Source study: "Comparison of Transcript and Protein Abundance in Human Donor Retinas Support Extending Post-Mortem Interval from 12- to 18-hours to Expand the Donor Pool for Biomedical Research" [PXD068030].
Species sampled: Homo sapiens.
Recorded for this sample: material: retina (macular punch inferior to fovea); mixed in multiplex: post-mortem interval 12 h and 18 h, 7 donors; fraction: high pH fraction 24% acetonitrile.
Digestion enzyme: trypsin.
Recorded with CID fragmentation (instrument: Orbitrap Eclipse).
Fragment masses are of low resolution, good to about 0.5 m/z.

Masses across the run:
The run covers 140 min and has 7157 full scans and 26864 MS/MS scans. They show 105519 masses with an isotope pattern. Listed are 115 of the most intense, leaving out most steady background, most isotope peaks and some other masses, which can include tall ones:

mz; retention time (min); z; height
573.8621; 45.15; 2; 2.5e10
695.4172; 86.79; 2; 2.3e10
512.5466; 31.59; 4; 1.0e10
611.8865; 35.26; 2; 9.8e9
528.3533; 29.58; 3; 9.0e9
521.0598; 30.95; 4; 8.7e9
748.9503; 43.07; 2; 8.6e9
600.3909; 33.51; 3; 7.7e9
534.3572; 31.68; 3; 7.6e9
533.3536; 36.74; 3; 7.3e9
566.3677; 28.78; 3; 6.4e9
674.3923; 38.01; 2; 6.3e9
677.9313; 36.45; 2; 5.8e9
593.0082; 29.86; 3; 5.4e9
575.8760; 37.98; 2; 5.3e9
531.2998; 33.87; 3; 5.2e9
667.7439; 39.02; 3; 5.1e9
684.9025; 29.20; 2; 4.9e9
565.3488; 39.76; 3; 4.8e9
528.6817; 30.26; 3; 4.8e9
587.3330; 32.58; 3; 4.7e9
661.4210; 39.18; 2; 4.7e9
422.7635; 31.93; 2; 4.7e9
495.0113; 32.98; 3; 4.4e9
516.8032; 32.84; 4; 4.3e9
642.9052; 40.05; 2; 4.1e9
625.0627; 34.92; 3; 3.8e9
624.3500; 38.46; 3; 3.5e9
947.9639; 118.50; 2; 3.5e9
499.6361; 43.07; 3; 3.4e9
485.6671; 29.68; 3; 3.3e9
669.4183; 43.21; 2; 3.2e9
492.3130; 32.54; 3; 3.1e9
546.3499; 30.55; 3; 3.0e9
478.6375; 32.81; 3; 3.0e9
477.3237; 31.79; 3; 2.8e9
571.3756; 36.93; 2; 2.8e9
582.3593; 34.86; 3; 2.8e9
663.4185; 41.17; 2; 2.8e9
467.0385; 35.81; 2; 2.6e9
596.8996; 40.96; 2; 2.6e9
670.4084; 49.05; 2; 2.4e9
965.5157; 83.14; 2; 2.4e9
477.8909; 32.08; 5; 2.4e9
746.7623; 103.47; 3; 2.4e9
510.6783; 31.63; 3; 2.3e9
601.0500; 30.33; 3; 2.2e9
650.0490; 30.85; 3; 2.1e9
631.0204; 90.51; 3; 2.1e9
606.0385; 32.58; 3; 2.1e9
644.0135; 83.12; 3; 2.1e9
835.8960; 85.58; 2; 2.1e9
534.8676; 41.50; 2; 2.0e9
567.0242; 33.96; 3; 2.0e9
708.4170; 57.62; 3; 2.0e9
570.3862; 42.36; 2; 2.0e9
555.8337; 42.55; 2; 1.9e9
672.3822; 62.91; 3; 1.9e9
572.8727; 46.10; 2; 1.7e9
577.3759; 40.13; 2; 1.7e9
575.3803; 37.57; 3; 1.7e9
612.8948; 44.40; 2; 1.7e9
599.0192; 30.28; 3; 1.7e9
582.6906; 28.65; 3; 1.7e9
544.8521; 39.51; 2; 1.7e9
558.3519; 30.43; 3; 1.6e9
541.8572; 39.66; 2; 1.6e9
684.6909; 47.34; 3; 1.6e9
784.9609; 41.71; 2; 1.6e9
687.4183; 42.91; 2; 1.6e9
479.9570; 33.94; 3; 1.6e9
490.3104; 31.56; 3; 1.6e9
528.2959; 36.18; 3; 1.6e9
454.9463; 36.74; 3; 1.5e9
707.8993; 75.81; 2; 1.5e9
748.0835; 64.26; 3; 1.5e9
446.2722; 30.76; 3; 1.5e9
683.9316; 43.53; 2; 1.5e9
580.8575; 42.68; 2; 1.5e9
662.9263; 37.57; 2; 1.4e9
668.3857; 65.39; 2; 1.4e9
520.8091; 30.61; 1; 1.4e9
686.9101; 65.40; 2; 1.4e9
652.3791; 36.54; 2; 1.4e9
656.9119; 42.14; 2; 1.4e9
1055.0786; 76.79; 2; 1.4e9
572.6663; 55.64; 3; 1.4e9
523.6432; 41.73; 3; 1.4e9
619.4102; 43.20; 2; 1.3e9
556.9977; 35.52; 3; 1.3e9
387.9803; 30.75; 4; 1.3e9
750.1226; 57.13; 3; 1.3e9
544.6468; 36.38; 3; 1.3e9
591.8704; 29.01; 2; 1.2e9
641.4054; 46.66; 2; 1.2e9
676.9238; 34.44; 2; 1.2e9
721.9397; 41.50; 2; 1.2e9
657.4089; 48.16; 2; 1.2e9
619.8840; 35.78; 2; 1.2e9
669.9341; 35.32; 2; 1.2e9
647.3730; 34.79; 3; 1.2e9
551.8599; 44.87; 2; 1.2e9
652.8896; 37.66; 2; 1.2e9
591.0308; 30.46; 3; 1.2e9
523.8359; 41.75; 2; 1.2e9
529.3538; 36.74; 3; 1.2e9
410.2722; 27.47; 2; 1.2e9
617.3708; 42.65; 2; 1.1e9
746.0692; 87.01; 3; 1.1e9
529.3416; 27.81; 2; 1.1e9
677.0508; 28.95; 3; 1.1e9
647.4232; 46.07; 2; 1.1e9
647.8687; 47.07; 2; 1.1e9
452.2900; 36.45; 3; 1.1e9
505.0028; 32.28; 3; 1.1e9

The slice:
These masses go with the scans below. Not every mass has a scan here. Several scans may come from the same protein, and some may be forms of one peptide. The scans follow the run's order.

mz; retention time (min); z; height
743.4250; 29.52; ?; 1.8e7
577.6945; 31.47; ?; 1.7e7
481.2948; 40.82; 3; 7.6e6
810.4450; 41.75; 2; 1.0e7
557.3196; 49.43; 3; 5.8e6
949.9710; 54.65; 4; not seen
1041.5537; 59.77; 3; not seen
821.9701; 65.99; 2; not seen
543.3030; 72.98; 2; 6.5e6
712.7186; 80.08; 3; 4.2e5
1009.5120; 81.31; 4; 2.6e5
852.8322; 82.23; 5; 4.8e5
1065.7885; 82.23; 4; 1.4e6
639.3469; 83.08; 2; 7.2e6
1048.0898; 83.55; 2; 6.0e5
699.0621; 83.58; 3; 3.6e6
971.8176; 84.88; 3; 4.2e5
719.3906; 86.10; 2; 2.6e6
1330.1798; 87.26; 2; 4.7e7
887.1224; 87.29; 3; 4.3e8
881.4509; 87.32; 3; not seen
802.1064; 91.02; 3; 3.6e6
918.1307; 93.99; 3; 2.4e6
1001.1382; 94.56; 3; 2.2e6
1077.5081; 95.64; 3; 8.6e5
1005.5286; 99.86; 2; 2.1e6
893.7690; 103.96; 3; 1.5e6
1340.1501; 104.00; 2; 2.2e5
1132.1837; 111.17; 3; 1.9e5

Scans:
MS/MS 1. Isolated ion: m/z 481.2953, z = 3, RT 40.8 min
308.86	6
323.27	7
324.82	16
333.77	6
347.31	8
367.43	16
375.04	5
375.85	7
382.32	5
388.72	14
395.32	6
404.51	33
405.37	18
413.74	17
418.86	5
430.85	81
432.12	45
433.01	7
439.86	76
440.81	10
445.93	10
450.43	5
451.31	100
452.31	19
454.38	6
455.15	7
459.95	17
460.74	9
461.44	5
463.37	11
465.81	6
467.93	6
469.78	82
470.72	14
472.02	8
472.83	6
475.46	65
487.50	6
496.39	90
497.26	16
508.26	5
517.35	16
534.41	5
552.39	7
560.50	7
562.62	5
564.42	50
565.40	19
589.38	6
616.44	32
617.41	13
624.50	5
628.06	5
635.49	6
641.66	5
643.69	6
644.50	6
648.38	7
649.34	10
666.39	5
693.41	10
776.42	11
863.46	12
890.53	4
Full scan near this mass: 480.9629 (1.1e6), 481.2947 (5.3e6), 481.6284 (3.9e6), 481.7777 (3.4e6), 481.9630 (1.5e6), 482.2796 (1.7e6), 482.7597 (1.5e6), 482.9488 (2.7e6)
Top candidate: (+304.21)-VIVC(+57.02)NTK(+304.21), 90%
Peak identities: 451.31: y1 | 552.39: y2 | 666.39: y3 | 413.74: y4²⁺ | 463.37: y5²⁺ | 517.35: b2 | 616.44: b3 | 776.42: b4 | 388.72: b4²⁺ | 890.53: b5 | 445.93: b5²⁺ | 496.39: b6²⁺ | 648.38: y3-H2O | 649.34: y3-NH3 | 475.46: precursor-H2O³⁺ | 452.31: y1+i | 617.41: b3+i

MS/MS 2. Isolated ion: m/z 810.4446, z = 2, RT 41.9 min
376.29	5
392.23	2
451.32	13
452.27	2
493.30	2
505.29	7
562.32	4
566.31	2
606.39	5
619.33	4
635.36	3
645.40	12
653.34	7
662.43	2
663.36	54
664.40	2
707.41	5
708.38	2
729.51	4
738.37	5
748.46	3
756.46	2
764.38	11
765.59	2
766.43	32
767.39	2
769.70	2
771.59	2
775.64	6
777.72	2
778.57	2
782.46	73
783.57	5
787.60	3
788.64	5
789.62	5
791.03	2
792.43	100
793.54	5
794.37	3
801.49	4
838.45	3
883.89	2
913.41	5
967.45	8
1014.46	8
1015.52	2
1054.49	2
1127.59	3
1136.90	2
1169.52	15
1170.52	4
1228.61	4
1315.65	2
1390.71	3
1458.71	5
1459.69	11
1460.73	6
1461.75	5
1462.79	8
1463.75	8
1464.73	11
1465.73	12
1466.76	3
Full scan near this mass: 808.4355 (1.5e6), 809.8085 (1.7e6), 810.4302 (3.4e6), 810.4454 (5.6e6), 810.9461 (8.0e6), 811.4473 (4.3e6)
Top candidate: (+304.21)-STLTMESDK(+304.21), 99%
Protein: Clathrin heavy chain 1 (CLTC, Q00610) (or a close relative)
Peak identities: 451.32: y1 | 566.31: y2 | 653.34: y3 | 782.46: y4 | 913.41: y5 | 1014.46: y6 | 1127.59: y7 | 1228.61: y8 | 392.23: b1 | 493.30: b2 | 606.39: b3 | 707.41: b4 | 838.45: b5 | 967.45: b6 | 1054.49: b7 | 1169.52: b8 | 635.36: y3-H2O | 764.38: y4-H2O | 801.49: precursor-H2O²⁺ | 452.27: y1+i | 708.38: b4+i | 783.57: y4+i | 1015.52: y6+i | 1170.52: b8+i

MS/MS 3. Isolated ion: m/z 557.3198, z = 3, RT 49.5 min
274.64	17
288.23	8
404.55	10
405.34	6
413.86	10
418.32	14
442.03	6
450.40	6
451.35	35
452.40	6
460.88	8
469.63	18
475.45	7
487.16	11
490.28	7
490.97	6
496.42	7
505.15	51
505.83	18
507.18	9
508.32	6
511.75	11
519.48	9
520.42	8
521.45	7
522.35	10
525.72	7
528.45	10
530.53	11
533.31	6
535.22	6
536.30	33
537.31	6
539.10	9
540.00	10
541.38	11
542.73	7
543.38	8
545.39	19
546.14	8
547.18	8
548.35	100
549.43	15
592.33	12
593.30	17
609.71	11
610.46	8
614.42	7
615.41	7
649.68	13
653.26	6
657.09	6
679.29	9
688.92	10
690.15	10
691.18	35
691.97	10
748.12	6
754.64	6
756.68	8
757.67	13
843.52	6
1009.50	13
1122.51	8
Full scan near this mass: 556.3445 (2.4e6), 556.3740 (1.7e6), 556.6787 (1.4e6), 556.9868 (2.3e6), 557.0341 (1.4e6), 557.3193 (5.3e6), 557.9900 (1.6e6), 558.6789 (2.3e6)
Top candidate: (+304.21)-ITC(+57.02)SGDALPK(+304.21), 99%
Protein: Immunoglobulin lambda variable 3-10 (IGLV3-10, A0A075B6K4) (or a close relative)
Peak identities: 451.35: y1 | 548.35: y2 | 418.32: b1 | 519.48: b2 | 679.29: b3 | 469.63: b6²⁺ | 1009.50: b7 | 505.15: b7²⁺ | 1122.51: b8 | 610.46: b9²⁺ | 460.88: b6-H2O²⁺ | 452.40: y1+i | 549.43: y2+i

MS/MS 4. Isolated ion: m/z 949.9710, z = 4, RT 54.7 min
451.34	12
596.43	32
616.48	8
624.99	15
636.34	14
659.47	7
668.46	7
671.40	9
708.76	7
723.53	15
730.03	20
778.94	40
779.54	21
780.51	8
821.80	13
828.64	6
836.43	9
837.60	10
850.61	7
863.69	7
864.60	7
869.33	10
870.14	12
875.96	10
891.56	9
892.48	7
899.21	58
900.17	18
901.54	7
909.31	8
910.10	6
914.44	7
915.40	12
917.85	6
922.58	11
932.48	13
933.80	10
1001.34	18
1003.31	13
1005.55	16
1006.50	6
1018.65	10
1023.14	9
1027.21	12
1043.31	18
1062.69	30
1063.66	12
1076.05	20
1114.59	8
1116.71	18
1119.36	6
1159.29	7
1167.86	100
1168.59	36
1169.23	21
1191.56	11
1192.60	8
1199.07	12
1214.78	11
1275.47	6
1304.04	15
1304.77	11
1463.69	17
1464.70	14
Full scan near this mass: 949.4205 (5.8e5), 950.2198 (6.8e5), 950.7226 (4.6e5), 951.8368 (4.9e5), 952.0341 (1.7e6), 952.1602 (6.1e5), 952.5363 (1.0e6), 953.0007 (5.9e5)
Top candidate: (+304.21)-QTNN(+0.98)QNWGSQPIAQQPLQGGDHSGNYGYK(+304.21), 35%; else (+304.21)-QTN(+0.98)NQNWGSQPIAQQPLQGGDHSGNYGYK(+304.21), 35%; else (+304.21)-Q(+0.98)TNNQNWGSQPIAQQPLQGGDHSGNYGYK(+304.21), 10%; else (+304.21)-QTNNQN(+0.98)WGSQPIAQQPLQGGDHSGNYGYK(+304.21), 10%
Localization is not certain.
Protein: Heterogeneous nuclear ribonucleoprotein Q (SYNCRIP, O60506)
Peak identities for the first candidate: 451.34: y1 | 671.40: y3 | 730.03: y11²⁺ | 899.21: y14²⁺ | 1027.21: y16²⁺ | 1062.69: y17²⁺ | 708.76: y17³⁺ | 1119.36: y18²⁺ | 1167.86: y19²⁺ | 778.94: y19³⁺ | 821.80: y20³⁺ | 1304.04: y22²⁺ | 891.56: b5 | 1191.56: b7 | 668.46: b9²⁺ | 1463.69: b10 | 1001.34: b15²⁺ | 1199.07: b19²⁺ | 596.43: y2-H2O or b7²⁺ | 1005.55: y6 or b6 | 892.48: b5+i | 1192.60: b7+i | 1464.70: b10+i

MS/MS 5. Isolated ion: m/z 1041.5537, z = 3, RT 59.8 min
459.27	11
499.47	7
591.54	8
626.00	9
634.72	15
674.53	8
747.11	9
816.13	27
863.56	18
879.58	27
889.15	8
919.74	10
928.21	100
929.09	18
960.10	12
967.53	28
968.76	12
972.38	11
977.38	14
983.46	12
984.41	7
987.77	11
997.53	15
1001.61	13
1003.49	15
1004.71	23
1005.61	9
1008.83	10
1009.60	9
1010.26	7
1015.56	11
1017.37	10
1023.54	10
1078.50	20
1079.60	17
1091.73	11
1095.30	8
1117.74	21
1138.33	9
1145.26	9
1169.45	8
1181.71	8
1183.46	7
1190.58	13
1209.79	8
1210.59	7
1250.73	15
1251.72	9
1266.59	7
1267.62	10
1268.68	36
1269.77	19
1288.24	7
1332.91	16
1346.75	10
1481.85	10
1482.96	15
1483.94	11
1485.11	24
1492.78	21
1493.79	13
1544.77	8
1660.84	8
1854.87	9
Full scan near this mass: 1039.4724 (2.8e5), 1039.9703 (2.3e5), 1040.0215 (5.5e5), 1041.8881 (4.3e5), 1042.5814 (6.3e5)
Top candidate: (+304.21)-MK(+304.21)EPSSPPPAPTSSTFGLQDGNLR, 90%
Protein: MICOS complex subunit MIC25 (CHCHD6, Q9BRQ6)
Peak identities: 459.27: y4 | 1492.78: y14 | 747.11: y14²⁺ | 1660.84: y16 | 879.58: y17²⁺ | 1854.87: y18 | 928.21: y18²⁺ | 997.53: b3 | 499.47: b3²⁺ | 1181.71: b5 | 591.54: b5²⁺ | 1268.68: b6 | 634.72: b6²⁺ | 816.13: b10²⁺ | 1332.91: b20²⁺ | 1190.58: y11-NH3 | 1250.73: b6-H2O | 1251.72: b6-H2O+i | 1269.77: b6+i | 1493.79: y14+i

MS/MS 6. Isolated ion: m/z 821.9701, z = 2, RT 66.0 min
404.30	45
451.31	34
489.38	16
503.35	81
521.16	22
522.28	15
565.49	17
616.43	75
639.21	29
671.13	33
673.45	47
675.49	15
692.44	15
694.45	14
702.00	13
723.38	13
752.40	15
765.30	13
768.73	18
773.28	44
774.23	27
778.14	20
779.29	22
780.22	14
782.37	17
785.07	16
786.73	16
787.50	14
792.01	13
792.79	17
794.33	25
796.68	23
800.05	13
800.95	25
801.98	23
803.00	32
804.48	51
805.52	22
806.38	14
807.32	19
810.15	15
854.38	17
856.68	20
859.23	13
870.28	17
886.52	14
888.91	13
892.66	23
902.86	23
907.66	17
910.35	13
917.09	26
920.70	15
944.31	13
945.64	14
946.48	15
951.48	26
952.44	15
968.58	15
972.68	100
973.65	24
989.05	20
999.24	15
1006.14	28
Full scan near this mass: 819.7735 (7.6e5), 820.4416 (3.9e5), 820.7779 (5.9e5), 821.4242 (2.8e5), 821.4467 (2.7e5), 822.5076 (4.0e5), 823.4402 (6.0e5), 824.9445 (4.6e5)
Top candidate: no confident match

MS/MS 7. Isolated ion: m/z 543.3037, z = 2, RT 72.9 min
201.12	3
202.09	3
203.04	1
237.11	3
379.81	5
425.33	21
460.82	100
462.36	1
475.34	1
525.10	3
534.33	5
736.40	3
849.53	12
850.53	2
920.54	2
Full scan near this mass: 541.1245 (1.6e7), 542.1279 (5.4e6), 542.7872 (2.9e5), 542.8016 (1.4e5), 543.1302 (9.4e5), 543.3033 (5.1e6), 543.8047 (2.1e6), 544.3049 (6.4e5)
Top candidate: (+304.21)-AVTC(+57.02)IAF, 90%
Protein: Echinoderm microtubule-associated protein-like 1 (EML1, O00423)
Peak identities: 237.11: y2 | 475.34: b2 | 736.40: b4 | 849.53: b5 | 920.54: b6 | 534.33: precursor-H2O²⁺ | 850.53: b5+i

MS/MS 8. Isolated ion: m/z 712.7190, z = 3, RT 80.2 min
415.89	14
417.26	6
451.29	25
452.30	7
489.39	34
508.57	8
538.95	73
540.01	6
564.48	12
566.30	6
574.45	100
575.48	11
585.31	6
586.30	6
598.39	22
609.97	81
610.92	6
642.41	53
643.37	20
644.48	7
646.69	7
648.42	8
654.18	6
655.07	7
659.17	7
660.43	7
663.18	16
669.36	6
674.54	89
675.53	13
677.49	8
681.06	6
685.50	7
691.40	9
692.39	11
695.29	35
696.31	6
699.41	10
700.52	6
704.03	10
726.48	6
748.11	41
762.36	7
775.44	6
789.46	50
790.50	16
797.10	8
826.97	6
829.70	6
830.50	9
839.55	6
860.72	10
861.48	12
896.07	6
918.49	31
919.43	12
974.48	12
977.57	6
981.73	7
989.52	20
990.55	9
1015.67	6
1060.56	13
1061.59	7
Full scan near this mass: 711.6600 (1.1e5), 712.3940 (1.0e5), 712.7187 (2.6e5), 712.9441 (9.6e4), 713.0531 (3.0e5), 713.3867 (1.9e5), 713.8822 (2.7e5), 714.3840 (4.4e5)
Top candidate: (+304.21)-SQPAAAFVAAEFPGAELR, 90%
Protein: Phospholipid-transporting ATPase ABCA7 (ABCA7, Q8IZY2)
Peak identities: 417.26: y3 | 642.41: y6 | 789.46: y7 | 918.49: y8 | 989.52: y9 | 1060.56: y10 | 830.50: b6 | 415.89: b6²⁺ | 977.57: b7 | 489.39: b7²⁺ | 538.95: b8²⁺ | 574.45: b9²⁺ | 609.97: b10²⁺ | 674.54: b11²⁺ | 748.11: b12²⁺ | 860.72: b15²⁺ | 981.73: b17²⁺ | 660.43: a4 | 643.37: y6+i | 790.50: y7+i | 919.43: y8+i | 990.55: y9+i | 1061.59: y10+i

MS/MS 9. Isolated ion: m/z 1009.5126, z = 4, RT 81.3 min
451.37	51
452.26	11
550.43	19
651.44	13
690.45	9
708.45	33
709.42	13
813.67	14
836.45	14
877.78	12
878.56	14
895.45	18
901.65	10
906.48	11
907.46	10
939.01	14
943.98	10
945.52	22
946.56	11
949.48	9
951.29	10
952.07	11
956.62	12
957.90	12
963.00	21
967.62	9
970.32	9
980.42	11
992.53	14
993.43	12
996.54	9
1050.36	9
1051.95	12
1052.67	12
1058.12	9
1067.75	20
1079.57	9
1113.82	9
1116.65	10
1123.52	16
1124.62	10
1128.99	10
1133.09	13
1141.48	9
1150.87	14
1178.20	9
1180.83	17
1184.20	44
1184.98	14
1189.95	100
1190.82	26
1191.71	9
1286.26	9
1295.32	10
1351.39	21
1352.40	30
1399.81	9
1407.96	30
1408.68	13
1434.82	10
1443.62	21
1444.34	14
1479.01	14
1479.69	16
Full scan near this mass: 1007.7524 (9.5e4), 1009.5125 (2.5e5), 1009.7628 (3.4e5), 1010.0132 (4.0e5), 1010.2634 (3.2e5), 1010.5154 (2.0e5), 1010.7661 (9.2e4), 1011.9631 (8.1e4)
Top candidate: (+304.21)-QTQDESPVYC(+57.02)LEFNSQQTQLLAAGDAQGTVK(+304.21), 90%
Protein: Cytoplasmic dynein 2 intermediate chain 2 (DYNC2I2, Q96EX3)
Peak identities: 451.37: y1 | 550.43: y2 | 651.44: y3 | 708.45: y4 | 836.45: y5 | 1079.57: y8 | 1150.87: y9 | 1067.75: y18²⁺ | 1141.48: y19²⁺ | 906.48: b5 | 1051.95: b15²⁺ | 1351.39: b20²⁺ | 1407.96: b21²⁺ | 1443.62: b22²⁺ | 1479.01: b23²⁺ | 690.45: y4-H2O | 452.26: y1+i | 709.42: y4+i

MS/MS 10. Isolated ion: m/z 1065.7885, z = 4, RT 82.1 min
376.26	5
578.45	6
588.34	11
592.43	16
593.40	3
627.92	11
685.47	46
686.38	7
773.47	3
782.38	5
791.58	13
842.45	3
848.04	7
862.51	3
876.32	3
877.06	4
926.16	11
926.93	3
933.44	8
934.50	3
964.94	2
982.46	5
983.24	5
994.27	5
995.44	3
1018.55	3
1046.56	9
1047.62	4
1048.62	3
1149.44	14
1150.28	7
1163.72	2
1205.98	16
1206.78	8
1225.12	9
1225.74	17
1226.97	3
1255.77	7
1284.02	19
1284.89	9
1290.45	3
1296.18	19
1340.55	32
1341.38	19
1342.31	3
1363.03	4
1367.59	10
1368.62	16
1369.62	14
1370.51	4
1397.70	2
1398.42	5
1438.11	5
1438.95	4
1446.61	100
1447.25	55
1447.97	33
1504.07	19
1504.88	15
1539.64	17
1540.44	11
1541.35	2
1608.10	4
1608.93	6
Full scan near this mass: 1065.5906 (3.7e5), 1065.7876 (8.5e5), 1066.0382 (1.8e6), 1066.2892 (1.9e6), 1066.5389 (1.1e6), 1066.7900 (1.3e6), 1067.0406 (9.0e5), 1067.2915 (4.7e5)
Top candidate: (+304.21)-APDAGGC(+57.02)LHADPDLGVLC(+57.02)PTGC(+57.02)QLQEALLQQERPIR, 90%
Protein: Fibrinogen beta chain (FGB, P02675)
Peak identities: 1149.44: y19²⁺ | 1205.98: y20²⁺ | 1284.02: y22²⁺ | 1340.55: y23²⁺ | 1397.70: y24²⁺ | 1446.61: y25²⁺ | 1504.07: y26²⁺ | 1539.64: y27²⁺ | 1608.10: y28²⁺ | 1225.12: y33³⁺ | 376.26: b1 | 588.34: b3 | 773.47: b6 | 933.44: b7 | 1046.56: b8 | 592.43: b9²⁺ | 627.92: b10²⁺ | 685.47: b11²⁺ | 791.58: b13²⁺ | 848.04: b14²⁺ | 982.46: b17²⁺ | 1018.55: a8 | 934.50: b7+i | 1047.62: b8+i

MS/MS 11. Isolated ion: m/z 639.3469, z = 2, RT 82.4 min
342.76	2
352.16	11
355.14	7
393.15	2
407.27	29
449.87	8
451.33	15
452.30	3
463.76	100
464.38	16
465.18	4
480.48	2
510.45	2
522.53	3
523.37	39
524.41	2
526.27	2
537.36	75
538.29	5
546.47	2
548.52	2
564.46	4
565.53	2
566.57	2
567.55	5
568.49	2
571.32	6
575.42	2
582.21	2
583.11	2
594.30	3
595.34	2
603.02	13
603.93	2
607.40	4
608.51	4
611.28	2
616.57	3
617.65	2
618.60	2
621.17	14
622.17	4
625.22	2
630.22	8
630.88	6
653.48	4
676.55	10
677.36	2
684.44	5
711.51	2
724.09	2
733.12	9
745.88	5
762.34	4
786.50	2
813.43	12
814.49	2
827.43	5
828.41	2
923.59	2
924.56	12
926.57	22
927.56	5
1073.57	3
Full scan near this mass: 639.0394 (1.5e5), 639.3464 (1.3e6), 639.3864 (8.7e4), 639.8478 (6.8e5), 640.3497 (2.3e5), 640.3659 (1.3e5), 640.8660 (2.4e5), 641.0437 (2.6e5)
Top candidate: (+304.21)-EHLELFW, 95%
Protein: Clathrin heavy chain 1 (CLTC, Q00610) (or a close relative)
Peak identities: 352.16: y2 | 594.30: y4 | 571.32: b2 | 684.44: b3 | 813.43: b4 | 407.27: b4²⁺ | 926.57: b5 | 463.76: b5²⁺ | 1073.57: b6 | 537.36: b6²⁺ | 630.22: precursor-H2O²⁺ | 814.49: b4+i | 927.56: b5+i

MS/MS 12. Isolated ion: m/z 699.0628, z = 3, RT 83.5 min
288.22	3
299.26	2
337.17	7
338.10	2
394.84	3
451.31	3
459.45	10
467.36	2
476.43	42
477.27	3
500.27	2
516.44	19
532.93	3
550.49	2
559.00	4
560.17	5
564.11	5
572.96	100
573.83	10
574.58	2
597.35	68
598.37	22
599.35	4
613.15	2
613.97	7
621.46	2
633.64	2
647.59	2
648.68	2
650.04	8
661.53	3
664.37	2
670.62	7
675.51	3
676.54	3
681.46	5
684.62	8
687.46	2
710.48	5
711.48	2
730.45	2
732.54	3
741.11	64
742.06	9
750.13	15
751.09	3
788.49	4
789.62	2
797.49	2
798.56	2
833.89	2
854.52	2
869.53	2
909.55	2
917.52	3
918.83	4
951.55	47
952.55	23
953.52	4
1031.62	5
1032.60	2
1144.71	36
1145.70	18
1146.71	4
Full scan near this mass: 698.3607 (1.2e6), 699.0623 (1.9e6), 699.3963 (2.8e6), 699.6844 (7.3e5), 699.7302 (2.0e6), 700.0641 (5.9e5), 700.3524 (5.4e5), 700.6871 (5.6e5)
Top candidate: (+304.21)-IQELENLPGSLPPDLR, 99%
Protein: SWI/SNF-related matrix-associated actin-dependent regulator of chromatin subfamily A member 2 (SMARCA2, P51531)
Peak identities: 288.22: y2 | 597.35: y5 | 710.48: y6 | 797.49: y7 | 854.52: y8 | 951.55: y9 | 476.43: y9²⁺ | 532.93: y10²⁺ | 675.51: b3 | 788.49: b4 | 917.52: b5 | 459.45: b5²⁺ | 1031.62: b6 | 516.44: b6²⁺ | 1144.71: b7 | 572.96: b7²⁺ | 621.46: b8²⁺ | 650.04: b9²⁺ | 750.13: b11²⁺ | 684.62: b10-H2O²⁺ | 741.11: b11-H2O²⁺ | 598.37: y5+i | 711.48: y6+i | 952.55: y9+i | 1032.60: b6+i | 1145.70: b7+i

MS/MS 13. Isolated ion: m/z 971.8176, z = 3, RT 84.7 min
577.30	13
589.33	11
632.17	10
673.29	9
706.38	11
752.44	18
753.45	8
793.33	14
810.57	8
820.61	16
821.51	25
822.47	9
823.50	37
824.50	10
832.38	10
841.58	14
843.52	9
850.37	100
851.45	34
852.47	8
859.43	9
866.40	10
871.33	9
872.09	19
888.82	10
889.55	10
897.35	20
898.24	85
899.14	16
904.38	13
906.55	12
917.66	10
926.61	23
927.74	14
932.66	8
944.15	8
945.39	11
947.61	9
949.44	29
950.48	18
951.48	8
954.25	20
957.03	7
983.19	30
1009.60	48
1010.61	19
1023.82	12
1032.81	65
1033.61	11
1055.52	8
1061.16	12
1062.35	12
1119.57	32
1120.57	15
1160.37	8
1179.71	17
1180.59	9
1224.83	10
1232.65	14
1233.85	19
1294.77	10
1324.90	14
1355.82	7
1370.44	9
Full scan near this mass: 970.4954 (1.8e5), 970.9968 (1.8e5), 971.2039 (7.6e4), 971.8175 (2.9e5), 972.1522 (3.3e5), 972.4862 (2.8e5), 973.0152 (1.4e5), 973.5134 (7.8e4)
Top candidate: (+304.21)-GQVYAWGLDSDGQLGLVGSEEC(+57.02)IR, 99%
Protein: Probable E3 ubiquitin-protein ligase HERC4 (HERC4, Q5GLZ8)
Peak identities: 577.30: y4 | 706.38: y5 | 793.33: y6 | 850.37: y7 | 949.44: y8 | 1119.57: y10 | 1232.65: y11 | 810.57: y15²⁺ | 589.33: b3 | 752.44: b4 | 823.50: b5 | 1009.60: b6 | 1179.71: b8 | 1294.77: b9 | 841.58: b13²⁺ | 898.24: b14²⁺ | 926.61: b15²⁺ | 983.19: b16²⁺ | 1032.81: b17²⁺ | 1061.16: b18²⁺ | 1233.85: b21²⁺ | 1370.44: b23²⁺ | 917.66: b15-H2O²⁺ | 832.38: y7-H2O or b13-H2O²⁺ | 753.45: b4+i | 824.50: b5+i | 851.45: y7+i | 950.48: y8+i | 1010.61: b6+i | 1120.57: y10+i | 1180.59: b8+i

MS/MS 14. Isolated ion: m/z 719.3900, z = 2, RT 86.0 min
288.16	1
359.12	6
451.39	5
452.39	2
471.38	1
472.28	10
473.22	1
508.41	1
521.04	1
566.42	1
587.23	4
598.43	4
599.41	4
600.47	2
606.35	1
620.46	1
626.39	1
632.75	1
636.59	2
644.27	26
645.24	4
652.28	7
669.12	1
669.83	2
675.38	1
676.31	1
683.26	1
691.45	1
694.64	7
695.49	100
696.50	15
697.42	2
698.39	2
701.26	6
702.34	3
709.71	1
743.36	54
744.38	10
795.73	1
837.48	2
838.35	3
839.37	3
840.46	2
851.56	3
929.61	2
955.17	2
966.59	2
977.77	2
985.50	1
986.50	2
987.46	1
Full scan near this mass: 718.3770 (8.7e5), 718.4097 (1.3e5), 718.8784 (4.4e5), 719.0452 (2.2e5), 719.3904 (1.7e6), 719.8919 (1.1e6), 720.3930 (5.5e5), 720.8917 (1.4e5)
Top candidate: (+42.01)-MNALDGVPFK(+304.21), 99%
Protein: Ubiquitin-associated protein 1-like (UBAP1L, F5GYI3)
Peak identities: 451.39: y1 | 598.43: y2 | 695.49: y3 | 851.56: y5 | 966.59: y6 | 359.12: b3 | 472.28: b4 | 587.23: b5 | 644.27: b6 | 743.36: b7 | 473.22: b4+i | 645.24: b6+i | 696.50: y3+i | 744.38: b7+i

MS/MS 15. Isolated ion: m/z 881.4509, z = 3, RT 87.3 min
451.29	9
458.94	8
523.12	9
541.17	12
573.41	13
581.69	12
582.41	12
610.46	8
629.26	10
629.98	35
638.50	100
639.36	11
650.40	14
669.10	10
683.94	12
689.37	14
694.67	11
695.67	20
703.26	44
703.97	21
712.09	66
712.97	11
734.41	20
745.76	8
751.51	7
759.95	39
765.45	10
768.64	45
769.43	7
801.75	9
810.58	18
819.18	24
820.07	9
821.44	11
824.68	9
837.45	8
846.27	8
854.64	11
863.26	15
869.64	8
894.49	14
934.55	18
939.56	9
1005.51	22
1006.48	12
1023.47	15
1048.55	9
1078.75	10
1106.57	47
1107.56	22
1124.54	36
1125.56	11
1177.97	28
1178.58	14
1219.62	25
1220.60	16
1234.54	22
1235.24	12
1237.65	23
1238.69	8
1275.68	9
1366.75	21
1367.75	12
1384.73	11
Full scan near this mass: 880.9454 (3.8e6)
Top candidate: (+304.21)-SVNESLNN(-17.03)LFITEEDYQALR, 60%; else (+304.21)-SVNESLN(-17.03)NLFITEEDYQALR, 10%
Localization is not certain.
Protein: Clathrin heavy chain 1 (CLTC, Q00610), if the peptide is right
Peak identities for the first candidate: 650.40: y5 | 765.45: y6 | 894.49: y7 | 1023.47: y8 | 1124.54: y9 | 1237.65: y10 | 1384.73: y11 | 734.41: b4 | 821.44: b5 | 934.55: b6 | 1048.55: b7 | 629.98: b9²⁺ | 703.26: b10²⁺ | 759.95: b11²⁺ | 810.58: b12²⁺ | 939.56: b14²⁺ | 1078.75: b16²⁺ | 1234.54: b19²⁺ | 1005.51: y8-H2O | 1106.57: y9-H2O | 1219.62: y10-H2O | 610.46: y10-H2O²⁺ | 1125.56: y9+i | 1220.60: y10-H2O+i | 1238.69: y10+i

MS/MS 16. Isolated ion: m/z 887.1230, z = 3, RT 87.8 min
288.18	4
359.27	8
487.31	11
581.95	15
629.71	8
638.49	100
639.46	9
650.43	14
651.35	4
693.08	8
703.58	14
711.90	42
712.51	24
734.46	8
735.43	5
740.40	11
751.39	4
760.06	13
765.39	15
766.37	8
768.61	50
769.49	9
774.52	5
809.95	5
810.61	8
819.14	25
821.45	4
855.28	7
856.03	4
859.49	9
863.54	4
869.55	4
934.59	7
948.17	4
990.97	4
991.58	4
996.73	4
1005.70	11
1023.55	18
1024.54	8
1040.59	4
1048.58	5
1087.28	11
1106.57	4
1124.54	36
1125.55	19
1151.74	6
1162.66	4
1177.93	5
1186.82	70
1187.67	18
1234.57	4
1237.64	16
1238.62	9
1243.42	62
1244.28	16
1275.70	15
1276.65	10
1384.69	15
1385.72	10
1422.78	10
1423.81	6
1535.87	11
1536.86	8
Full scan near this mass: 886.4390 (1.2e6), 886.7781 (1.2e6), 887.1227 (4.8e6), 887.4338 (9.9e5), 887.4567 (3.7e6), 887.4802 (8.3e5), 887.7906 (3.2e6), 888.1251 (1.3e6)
Top candidate: (+304.21)-SVNESLNNLFITEEDYQALR, 99%
Protein: Clathrin heavy chain 1 (CLTC, Q00610)
Peak identities: 288.18: y2 | 359.27: y3 | 487.31: y4 | 650.43: y5 | 765.39: y6 | 1023.55: y8 | 1124.54: y9 | 1237.64: y10 | 1384.69: y11 | 693.08: y11²⁺ | 863.54: y14²⁺ | 734.46: b4 | 821.45: b5 | 934.59: b6 | 1048.58: b7 | 1162.66: b8 | 581.95: b8²⁺ | 1275.70: b9 | 638.49: b9²⁺ | 1422.78: b10 | 711.90: b10²⁺ | 1535.87: b11 | 768.61: b11²⁺ | 819.14: b12²⁺ | 948.17: b14²⁺ | 1005.70: b15²⁺ | 1087.28: b16²⁺ | 1186.82: b18²⁺ | 1243.42: b19²⁺ | 1106.57: y9-H2O | 740.40: y12-H2O²⁺ | 809.95: b12-H2O²⁺ | 996.73: b15-H2O²⁺ | 651.35: y5+i | 766.37: y6+i | 1024.54: y8+i | 1125.55: y9+i | 1238.62: y10+i | 1276.65: b9+i | 1385.72: y11+i | 1423.81: b10+i | 1536.86: b11+i

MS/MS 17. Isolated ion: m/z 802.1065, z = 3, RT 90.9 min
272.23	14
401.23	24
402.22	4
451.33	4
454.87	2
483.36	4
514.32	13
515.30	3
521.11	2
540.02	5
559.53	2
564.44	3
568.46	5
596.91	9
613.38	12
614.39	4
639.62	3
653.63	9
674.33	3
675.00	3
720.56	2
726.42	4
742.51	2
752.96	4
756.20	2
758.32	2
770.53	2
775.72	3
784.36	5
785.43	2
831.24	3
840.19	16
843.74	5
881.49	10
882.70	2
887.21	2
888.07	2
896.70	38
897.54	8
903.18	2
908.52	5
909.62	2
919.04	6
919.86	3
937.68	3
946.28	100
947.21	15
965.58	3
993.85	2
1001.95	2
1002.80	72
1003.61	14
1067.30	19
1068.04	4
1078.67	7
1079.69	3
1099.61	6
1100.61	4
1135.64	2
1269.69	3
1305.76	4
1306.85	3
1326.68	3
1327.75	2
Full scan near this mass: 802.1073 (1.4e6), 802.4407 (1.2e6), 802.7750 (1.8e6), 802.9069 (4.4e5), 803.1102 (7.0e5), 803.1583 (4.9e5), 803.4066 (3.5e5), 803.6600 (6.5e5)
Top candidate: (+304.21)-ASFGQLGLGGIDEEIVLEPR, 99%
Protein: Probable E3 ubiquitin-protein ligase HERC4 (HERC4, Q5GLZ8)
Peak identities: 272.23: y2 | 401.23: y3 | 514.32: y4 | 613.38: y5 | 726.42: y6 | 1099.61: y9 | 1269.69: y11 | 1326.68: y12 | 720.56: y13²⁺ | 908.52: b6 | 965.58: b7 | 1078.67: b8 | 1135.64: b9 | 596.91: b10²⁺ | 1305.76: b11 | 653.63: b11²⁺ | 840.19: b14²⁺ | 896.70: b15²⁺ | 946.28: b16²⁺ | 1002.80: b17²⁺ | 1067.30: b18²⁺ | 402.22: y3+i | 515.30: y4+i | 614.39: y5+i | 909.62: b6+i | 1079.69: b8+i | 1100.61: y9+i | 1306.85: b11+i | 1327.75: y12+i

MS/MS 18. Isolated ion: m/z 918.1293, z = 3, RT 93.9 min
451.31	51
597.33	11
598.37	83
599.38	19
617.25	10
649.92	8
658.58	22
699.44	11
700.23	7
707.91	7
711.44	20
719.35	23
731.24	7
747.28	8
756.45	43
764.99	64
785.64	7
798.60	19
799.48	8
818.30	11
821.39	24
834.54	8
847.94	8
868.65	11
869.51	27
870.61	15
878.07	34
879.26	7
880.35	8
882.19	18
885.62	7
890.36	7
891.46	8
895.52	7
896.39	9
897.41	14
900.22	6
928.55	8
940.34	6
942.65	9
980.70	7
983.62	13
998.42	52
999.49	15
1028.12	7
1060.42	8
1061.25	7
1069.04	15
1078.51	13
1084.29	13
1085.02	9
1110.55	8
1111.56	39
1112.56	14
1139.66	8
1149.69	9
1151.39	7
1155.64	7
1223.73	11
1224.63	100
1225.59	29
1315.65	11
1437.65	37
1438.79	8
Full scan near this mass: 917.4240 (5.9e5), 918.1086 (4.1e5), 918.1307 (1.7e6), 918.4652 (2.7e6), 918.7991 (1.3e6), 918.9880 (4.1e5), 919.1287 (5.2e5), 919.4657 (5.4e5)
Top candidate: (+304.21)-GQC(+47.98)DLELINVC(+57.02)NENSLFK(+304.21), 85%
Protein: Clathrin heavy chain 1 (CLTC, Q00610)
Peak identities: 451.31: y1 | 598.37: y2 | 711.44: y3 | 798.60: y4 | 1155.64: y7 | 1315.65: y8 | 658.58: y8²⁺ | 707.91: y9²⁺ | 764.99: y10²⁺ | 821.39: y11²⁺ | 878.07: y12²⁺ | 942.65: y13²⁺ | 756.45: b4 | 998.42: b6 | 1111.56: b7 | 1224.63: b8 | 1437.65: b10 | 719.35: b10²⁺ | 895.52: y5-NH3 | 1069.04: b16-H2O²⁺ | 599.38: y2+i | 999.49: b6+i | 1112.56: b7+i | 1225.59: b8+i | 1438.79: b10+i

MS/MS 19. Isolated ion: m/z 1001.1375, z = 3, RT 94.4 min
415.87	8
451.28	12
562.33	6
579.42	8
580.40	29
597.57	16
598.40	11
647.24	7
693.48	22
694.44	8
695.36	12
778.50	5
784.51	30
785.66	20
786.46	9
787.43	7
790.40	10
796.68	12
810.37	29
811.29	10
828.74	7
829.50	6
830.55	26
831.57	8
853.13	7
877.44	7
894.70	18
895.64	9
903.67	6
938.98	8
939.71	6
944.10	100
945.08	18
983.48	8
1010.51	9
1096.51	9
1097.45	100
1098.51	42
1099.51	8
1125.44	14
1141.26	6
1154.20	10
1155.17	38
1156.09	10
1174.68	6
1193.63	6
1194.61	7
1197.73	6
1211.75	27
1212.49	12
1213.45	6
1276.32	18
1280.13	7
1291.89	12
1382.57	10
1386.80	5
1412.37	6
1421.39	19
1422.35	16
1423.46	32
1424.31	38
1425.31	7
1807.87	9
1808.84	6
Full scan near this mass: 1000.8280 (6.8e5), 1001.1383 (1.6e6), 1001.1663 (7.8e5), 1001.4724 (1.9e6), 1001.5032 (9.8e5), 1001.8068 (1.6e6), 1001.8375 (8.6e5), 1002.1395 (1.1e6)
Top candidate: (+304.21)-DC(+57.02)DDWESGLNAMEC(+57.02)ALHLEK(+304.21), 99%
Protein: Ferritin heavy chain (FTH1, P02794)
Peak identities: 451.28: y1 | 580.40: y2 | 693.48: y3 | 830.55: y4 | 415.87: y4²⁺ | 1174.68: y7 | 597.57: y13³⁺ | 938.98: y14²⁺ | 1096.51: y16²⁺ | 1154.20: y17²⁺ | 1291.89: y19²⁺ | 695.36: b3 | 810.37: b4 | 1125.44: b6 | 1212.49: b7 | 1382.57: b9 | 784.51: b11²⁺ | 1155.17: b17²⁺ | 1276.32: b19²⁺ | 1194.61: b7-H2O | 1097.45: a6 | 1211.75: y18²⁺ or b18²⁺ | 694.44: y3+i | 811.29: b4+i | 831.57: y4+i | 1213.45: b7+i

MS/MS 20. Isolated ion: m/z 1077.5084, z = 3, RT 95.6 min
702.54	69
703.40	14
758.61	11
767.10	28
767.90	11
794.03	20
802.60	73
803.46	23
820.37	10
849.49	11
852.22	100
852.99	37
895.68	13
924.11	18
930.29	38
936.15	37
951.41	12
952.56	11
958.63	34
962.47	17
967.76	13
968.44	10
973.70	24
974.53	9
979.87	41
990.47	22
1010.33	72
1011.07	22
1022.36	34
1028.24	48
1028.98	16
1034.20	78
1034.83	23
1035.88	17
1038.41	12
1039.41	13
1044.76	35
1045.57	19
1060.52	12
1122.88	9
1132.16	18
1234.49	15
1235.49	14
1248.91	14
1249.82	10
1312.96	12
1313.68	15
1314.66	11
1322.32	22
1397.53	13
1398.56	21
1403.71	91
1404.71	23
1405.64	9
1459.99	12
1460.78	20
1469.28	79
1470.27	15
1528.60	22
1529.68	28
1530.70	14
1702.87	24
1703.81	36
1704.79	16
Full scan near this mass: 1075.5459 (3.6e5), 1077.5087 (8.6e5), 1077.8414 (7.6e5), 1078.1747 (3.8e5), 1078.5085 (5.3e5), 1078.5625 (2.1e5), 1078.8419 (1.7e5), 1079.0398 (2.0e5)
Top candidate: (+304.21)-NSVDELNNNVEAVSQTSSSSFQYMYL, 90%
Protein: Fibrinogen beta chain (FGB, P02675)
Peak identities: 951.41: y7 | 1038.41: y8 | 1313.68: y11 | 1528.60: y13 | 849.49: b5 | 962.47: b6 | 1403.71: b10 | 802.60: b12²⁺ | 1702.87: b13 | 852.22: b13²⁺ | 895.68: b14²⁺ | 1010.33: b16²⁺ | 1044.76: b17-H2O²⁺ | 1314.66: y11+i | 1404.71: b10+i

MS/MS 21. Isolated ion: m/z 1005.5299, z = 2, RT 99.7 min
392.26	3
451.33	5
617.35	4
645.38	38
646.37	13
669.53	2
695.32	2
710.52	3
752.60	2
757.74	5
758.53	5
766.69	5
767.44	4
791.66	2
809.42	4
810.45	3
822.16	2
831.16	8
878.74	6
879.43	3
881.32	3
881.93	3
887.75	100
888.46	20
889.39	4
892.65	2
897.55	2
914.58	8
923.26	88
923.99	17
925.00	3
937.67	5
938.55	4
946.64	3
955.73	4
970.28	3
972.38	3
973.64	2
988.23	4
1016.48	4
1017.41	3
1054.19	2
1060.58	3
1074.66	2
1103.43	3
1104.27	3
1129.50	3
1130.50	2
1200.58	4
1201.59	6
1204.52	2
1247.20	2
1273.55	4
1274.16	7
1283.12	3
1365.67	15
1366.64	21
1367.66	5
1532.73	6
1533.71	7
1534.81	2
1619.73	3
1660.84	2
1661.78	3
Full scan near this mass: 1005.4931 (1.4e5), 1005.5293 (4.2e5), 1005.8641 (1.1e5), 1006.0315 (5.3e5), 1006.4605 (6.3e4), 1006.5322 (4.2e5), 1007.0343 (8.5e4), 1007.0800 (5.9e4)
Top candidate: (+304.21)-SGPVPGFQEDTLQLAF, 90%
Protein: Exocyst complex component 6B (EXOC6B, Q9Y2D4)
Peak identities: 1365.67: y12 | 392.26: b1 | 645.38: b4 | 946.64: b7 | 1074.66: b8 | 1532.73: b12 | 1660.84: b13 | 617.35: a4 | 646.37: b4+i | 1533.71: b12+i

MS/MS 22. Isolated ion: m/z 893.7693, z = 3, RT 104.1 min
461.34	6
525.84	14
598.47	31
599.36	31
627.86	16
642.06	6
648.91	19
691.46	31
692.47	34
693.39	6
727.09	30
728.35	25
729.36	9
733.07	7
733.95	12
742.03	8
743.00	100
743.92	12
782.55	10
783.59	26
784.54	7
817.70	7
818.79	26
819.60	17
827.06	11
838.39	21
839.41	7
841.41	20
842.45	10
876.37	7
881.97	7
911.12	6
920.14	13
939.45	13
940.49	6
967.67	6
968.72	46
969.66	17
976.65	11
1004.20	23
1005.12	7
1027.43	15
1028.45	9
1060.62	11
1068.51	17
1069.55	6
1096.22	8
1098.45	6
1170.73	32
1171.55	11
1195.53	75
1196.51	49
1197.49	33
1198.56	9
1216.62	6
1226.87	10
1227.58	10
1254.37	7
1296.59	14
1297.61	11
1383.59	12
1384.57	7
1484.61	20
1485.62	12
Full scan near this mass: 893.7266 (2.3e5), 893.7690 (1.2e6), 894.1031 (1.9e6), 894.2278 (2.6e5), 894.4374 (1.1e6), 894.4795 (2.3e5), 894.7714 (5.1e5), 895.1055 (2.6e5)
Top candidate: (+304.21)-ADSIFTEEGETPAWLEQMIAH, 99%
Protein: Negative elongation factor C/D (NELFCD, Q8IXH7)
Peak identities: 599.36: y5 | 728.35: y6 | 841.41: y7 | 1027.43: y8 | 1098.45: y9 | 1195.53: y10 | 598.47: y10²⁺ | 1296.59: y11 | 648.91: y11²⁺ | 742.03: y13²⁺ | 691.46: b4 | 838.39: b5 | 939.45: b6 | 1068.51: b7 | 627.86: b9²⁺ | 1383.59: b10 | 692.47: b10²⁺ | 1484.61: b11 | 743.00: b11²⁺ | 827.06: b13²⁺ | 920.14: b14²⁺ | 976.65: b15²⁺ | 1170.73: b18²⁺ | 1227.58: b19²⁺ | 733.95: b11-H2O²⁺ | 782.55: b12-H2O²⁺ | 911.12: b14-H2O²⁺ | 967.67: b15-H2O²⁺ | 1096.22: b17-H2O²⁺ | 729.36: y6+i | 839.41: b5+i | 842.45: y7+i | 940.49: b6+i | 1028.45: y8+i | 1069.55: b7+i | 1196.51: y10+i | 1297.61: y11+i | 1384.57: b10+i | 1485.62: b11+i

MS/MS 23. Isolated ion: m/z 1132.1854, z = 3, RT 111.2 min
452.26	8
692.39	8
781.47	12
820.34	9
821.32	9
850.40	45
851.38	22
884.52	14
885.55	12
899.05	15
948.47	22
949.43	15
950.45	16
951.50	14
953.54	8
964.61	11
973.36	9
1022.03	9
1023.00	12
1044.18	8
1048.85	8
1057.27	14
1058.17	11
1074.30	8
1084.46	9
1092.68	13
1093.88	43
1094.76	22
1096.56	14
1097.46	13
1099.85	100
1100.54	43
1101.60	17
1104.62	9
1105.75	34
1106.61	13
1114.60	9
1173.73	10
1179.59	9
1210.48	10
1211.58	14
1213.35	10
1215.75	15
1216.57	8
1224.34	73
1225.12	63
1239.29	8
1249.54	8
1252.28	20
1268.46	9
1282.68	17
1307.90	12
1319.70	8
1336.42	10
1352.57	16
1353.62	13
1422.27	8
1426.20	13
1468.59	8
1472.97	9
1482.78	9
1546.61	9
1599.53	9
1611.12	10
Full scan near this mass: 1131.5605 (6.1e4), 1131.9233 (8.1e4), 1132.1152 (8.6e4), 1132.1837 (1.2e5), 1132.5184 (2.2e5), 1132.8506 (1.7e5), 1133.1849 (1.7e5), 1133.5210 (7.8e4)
Top candidate: (+304.21)-FTLDC(+47.98)THPVEDGIM(+15.99)DAANFEQFLQER, 25%
Protein: Large ribosomal subunit protein eL22 (RPL22, P35268), if the peptide is right
Peak identities: 692.39: y5 | 820.34: y6 | 1096.56: y8 | 1210.48: y9 | 1352.57: y11 | 950.45: y16²⁺ | 1307.90: y22²⁺ | 452.26: b1 | 781.47: b4 | 964.61: b14²⁺ | 1022.03: b15²⁺ | 1546.61: b24²⁺ | 1611.12: b25²⁺ | 1249.54: b8-H2O | 1353.62: y11+i

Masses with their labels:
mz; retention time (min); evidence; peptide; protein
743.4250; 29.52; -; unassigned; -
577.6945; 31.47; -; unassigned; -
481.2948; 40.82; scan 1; (+304.21)-VIVC(+57.02)NTK(+304.21); -
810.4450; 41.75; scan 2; (+304.21)-STLTMESDK(+304.21); CLTC (or a close relative)
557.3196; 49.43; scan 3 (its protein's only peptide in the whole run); (+304.21)-ITC(+57.02)SGDALPK(+304.21); IGLV3-10 (or a close relative) (rests on one peptide)
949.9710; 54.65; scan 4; (+304.21)-QTNN(+0.98)QNWGSQPIAQQPLQGGDHSGNYGYK(+304.21) (site uncertain); SYNCRIP
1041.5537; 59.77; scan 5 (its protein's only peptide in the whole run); (+304.21)-MK(+304.21)EPSSPPPAPTSSTFGLQDGNLR; CHCHD6 (rests on one peptide)
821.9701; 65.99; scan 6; unassigned; -
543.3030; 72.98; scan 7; (+304.21)-AVTC(+57.02)IAF; EML1
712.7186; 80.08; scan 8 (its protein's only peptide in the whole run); (+304.21)-SQPAAAFVAAEFPGAELR; ABCA7 (rests on one peptide)
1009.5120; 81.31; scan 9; (+304.21)-QTQDESPVYC(+57.02)LEFNSQQTQLLAAGDAQGTVK(+304.21); DYNC2I2
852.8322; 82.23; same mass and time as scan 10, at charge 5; (+304.21)-APDAGGC(+57.02)LHADPDLGVLC(+57.02)PTGC(+57.02)QLQEALLQQERPIR; FGB
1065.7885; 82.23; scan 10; (+304.21)-APDAGGC(+57.02)LHADPDLGVLC(+57.02)PTGC(+57.02)QLQEALLQQERPIR; FGB
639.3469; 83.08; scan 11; (+304.21)-EHLELFW; CLTC (or a close relative)
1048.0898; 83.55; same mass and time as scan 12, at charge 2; (+304.21)-IQELENLPGSLPPDLR; SMARCA2
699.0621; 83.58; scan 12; (+304.21)-IQELENLPGSLPPDLR; SMARCA2
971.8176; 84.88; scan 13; (+304.21)-GQVYAWGLDSDGQLGLVGSEEC(+57.02)IR; HERC4
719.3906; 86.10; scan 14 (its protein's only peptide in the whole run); (+42.01)-MNALDGVPFK(+304.21); UBAP1L (rests on one peptide)
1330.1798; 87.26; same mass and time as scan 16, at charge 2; (+304.21)-SVNESLNNLFITEEDYQALR; CLTC
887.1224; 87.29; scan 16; (+304.21)-SVNESLNNLFITEEDYQALR; CLTC
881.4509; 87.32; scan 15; (+304.21)-SVNESLNN(-17.03)LFITEEDYQALR (uncertain); CLTC, if the peptide is right
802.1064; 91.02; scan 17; (+304.21)-ASFGQLGLGGIDEEIVLEPR; HERC4
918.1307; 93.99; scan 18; (+304.21)-GQC(+47.98)DLELINVC(+57.02)NENSLFK(+304.21); CLTC
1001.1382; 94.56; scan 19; (+304.21)-DC(+57.02)DDWESGLNAMEC(+57.02)ALHLEK(+304.21); FTH1
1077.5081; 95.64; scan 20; (+304.21)-NSVDELNNNVEAVSQTSSSSFQYMYL; FGB
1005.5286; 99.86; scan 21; (+304.21)-SGPVPGFQEDTLQLAF; EXOC6B
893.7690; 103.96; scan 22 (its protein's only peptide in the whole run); (+304.21)-ADSIFTEEGETPAWLEQMIAH; NELFCD (rests on one peptide)
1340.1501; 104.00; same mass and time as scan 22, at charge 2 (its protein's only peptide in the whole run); (+304.21)-ADSIFTEEGETPAWLEQMIAH; NELFCD (rests on one peptide)
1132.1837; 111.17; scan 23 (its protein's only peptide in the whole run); (+304.21)-FTLDC(+47.98)THPVEDGIM(+15.99)DAANFEQFLQER (only a guess); RPL22, if the peptide is right (rests on one peptide)

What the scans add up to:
- Scans 2, 11, 16 and 18: 4 peptides of Clathrin heavy chain 1 (CLTC, Q00610). These scans cover residues 28-36, 924-941, 1334-1340 and 1462-1481 of its 1675 residues. 2 of the peptides could also come from a close relative. Scan 15 may belong here too.
- Scans 10 and 20: 2 peptides of Fibrinogen beta chain (FGB, P02675). These scans cover residues 89-150 of its 491 residues.
- Scans 13 and 17: 2 peptides of Probable E3 ubiquitin-protein ligase HERC4 (HERC4, Q5GLZ8). These scans cover residues 7-26 and 103-126 of its 1057 residues.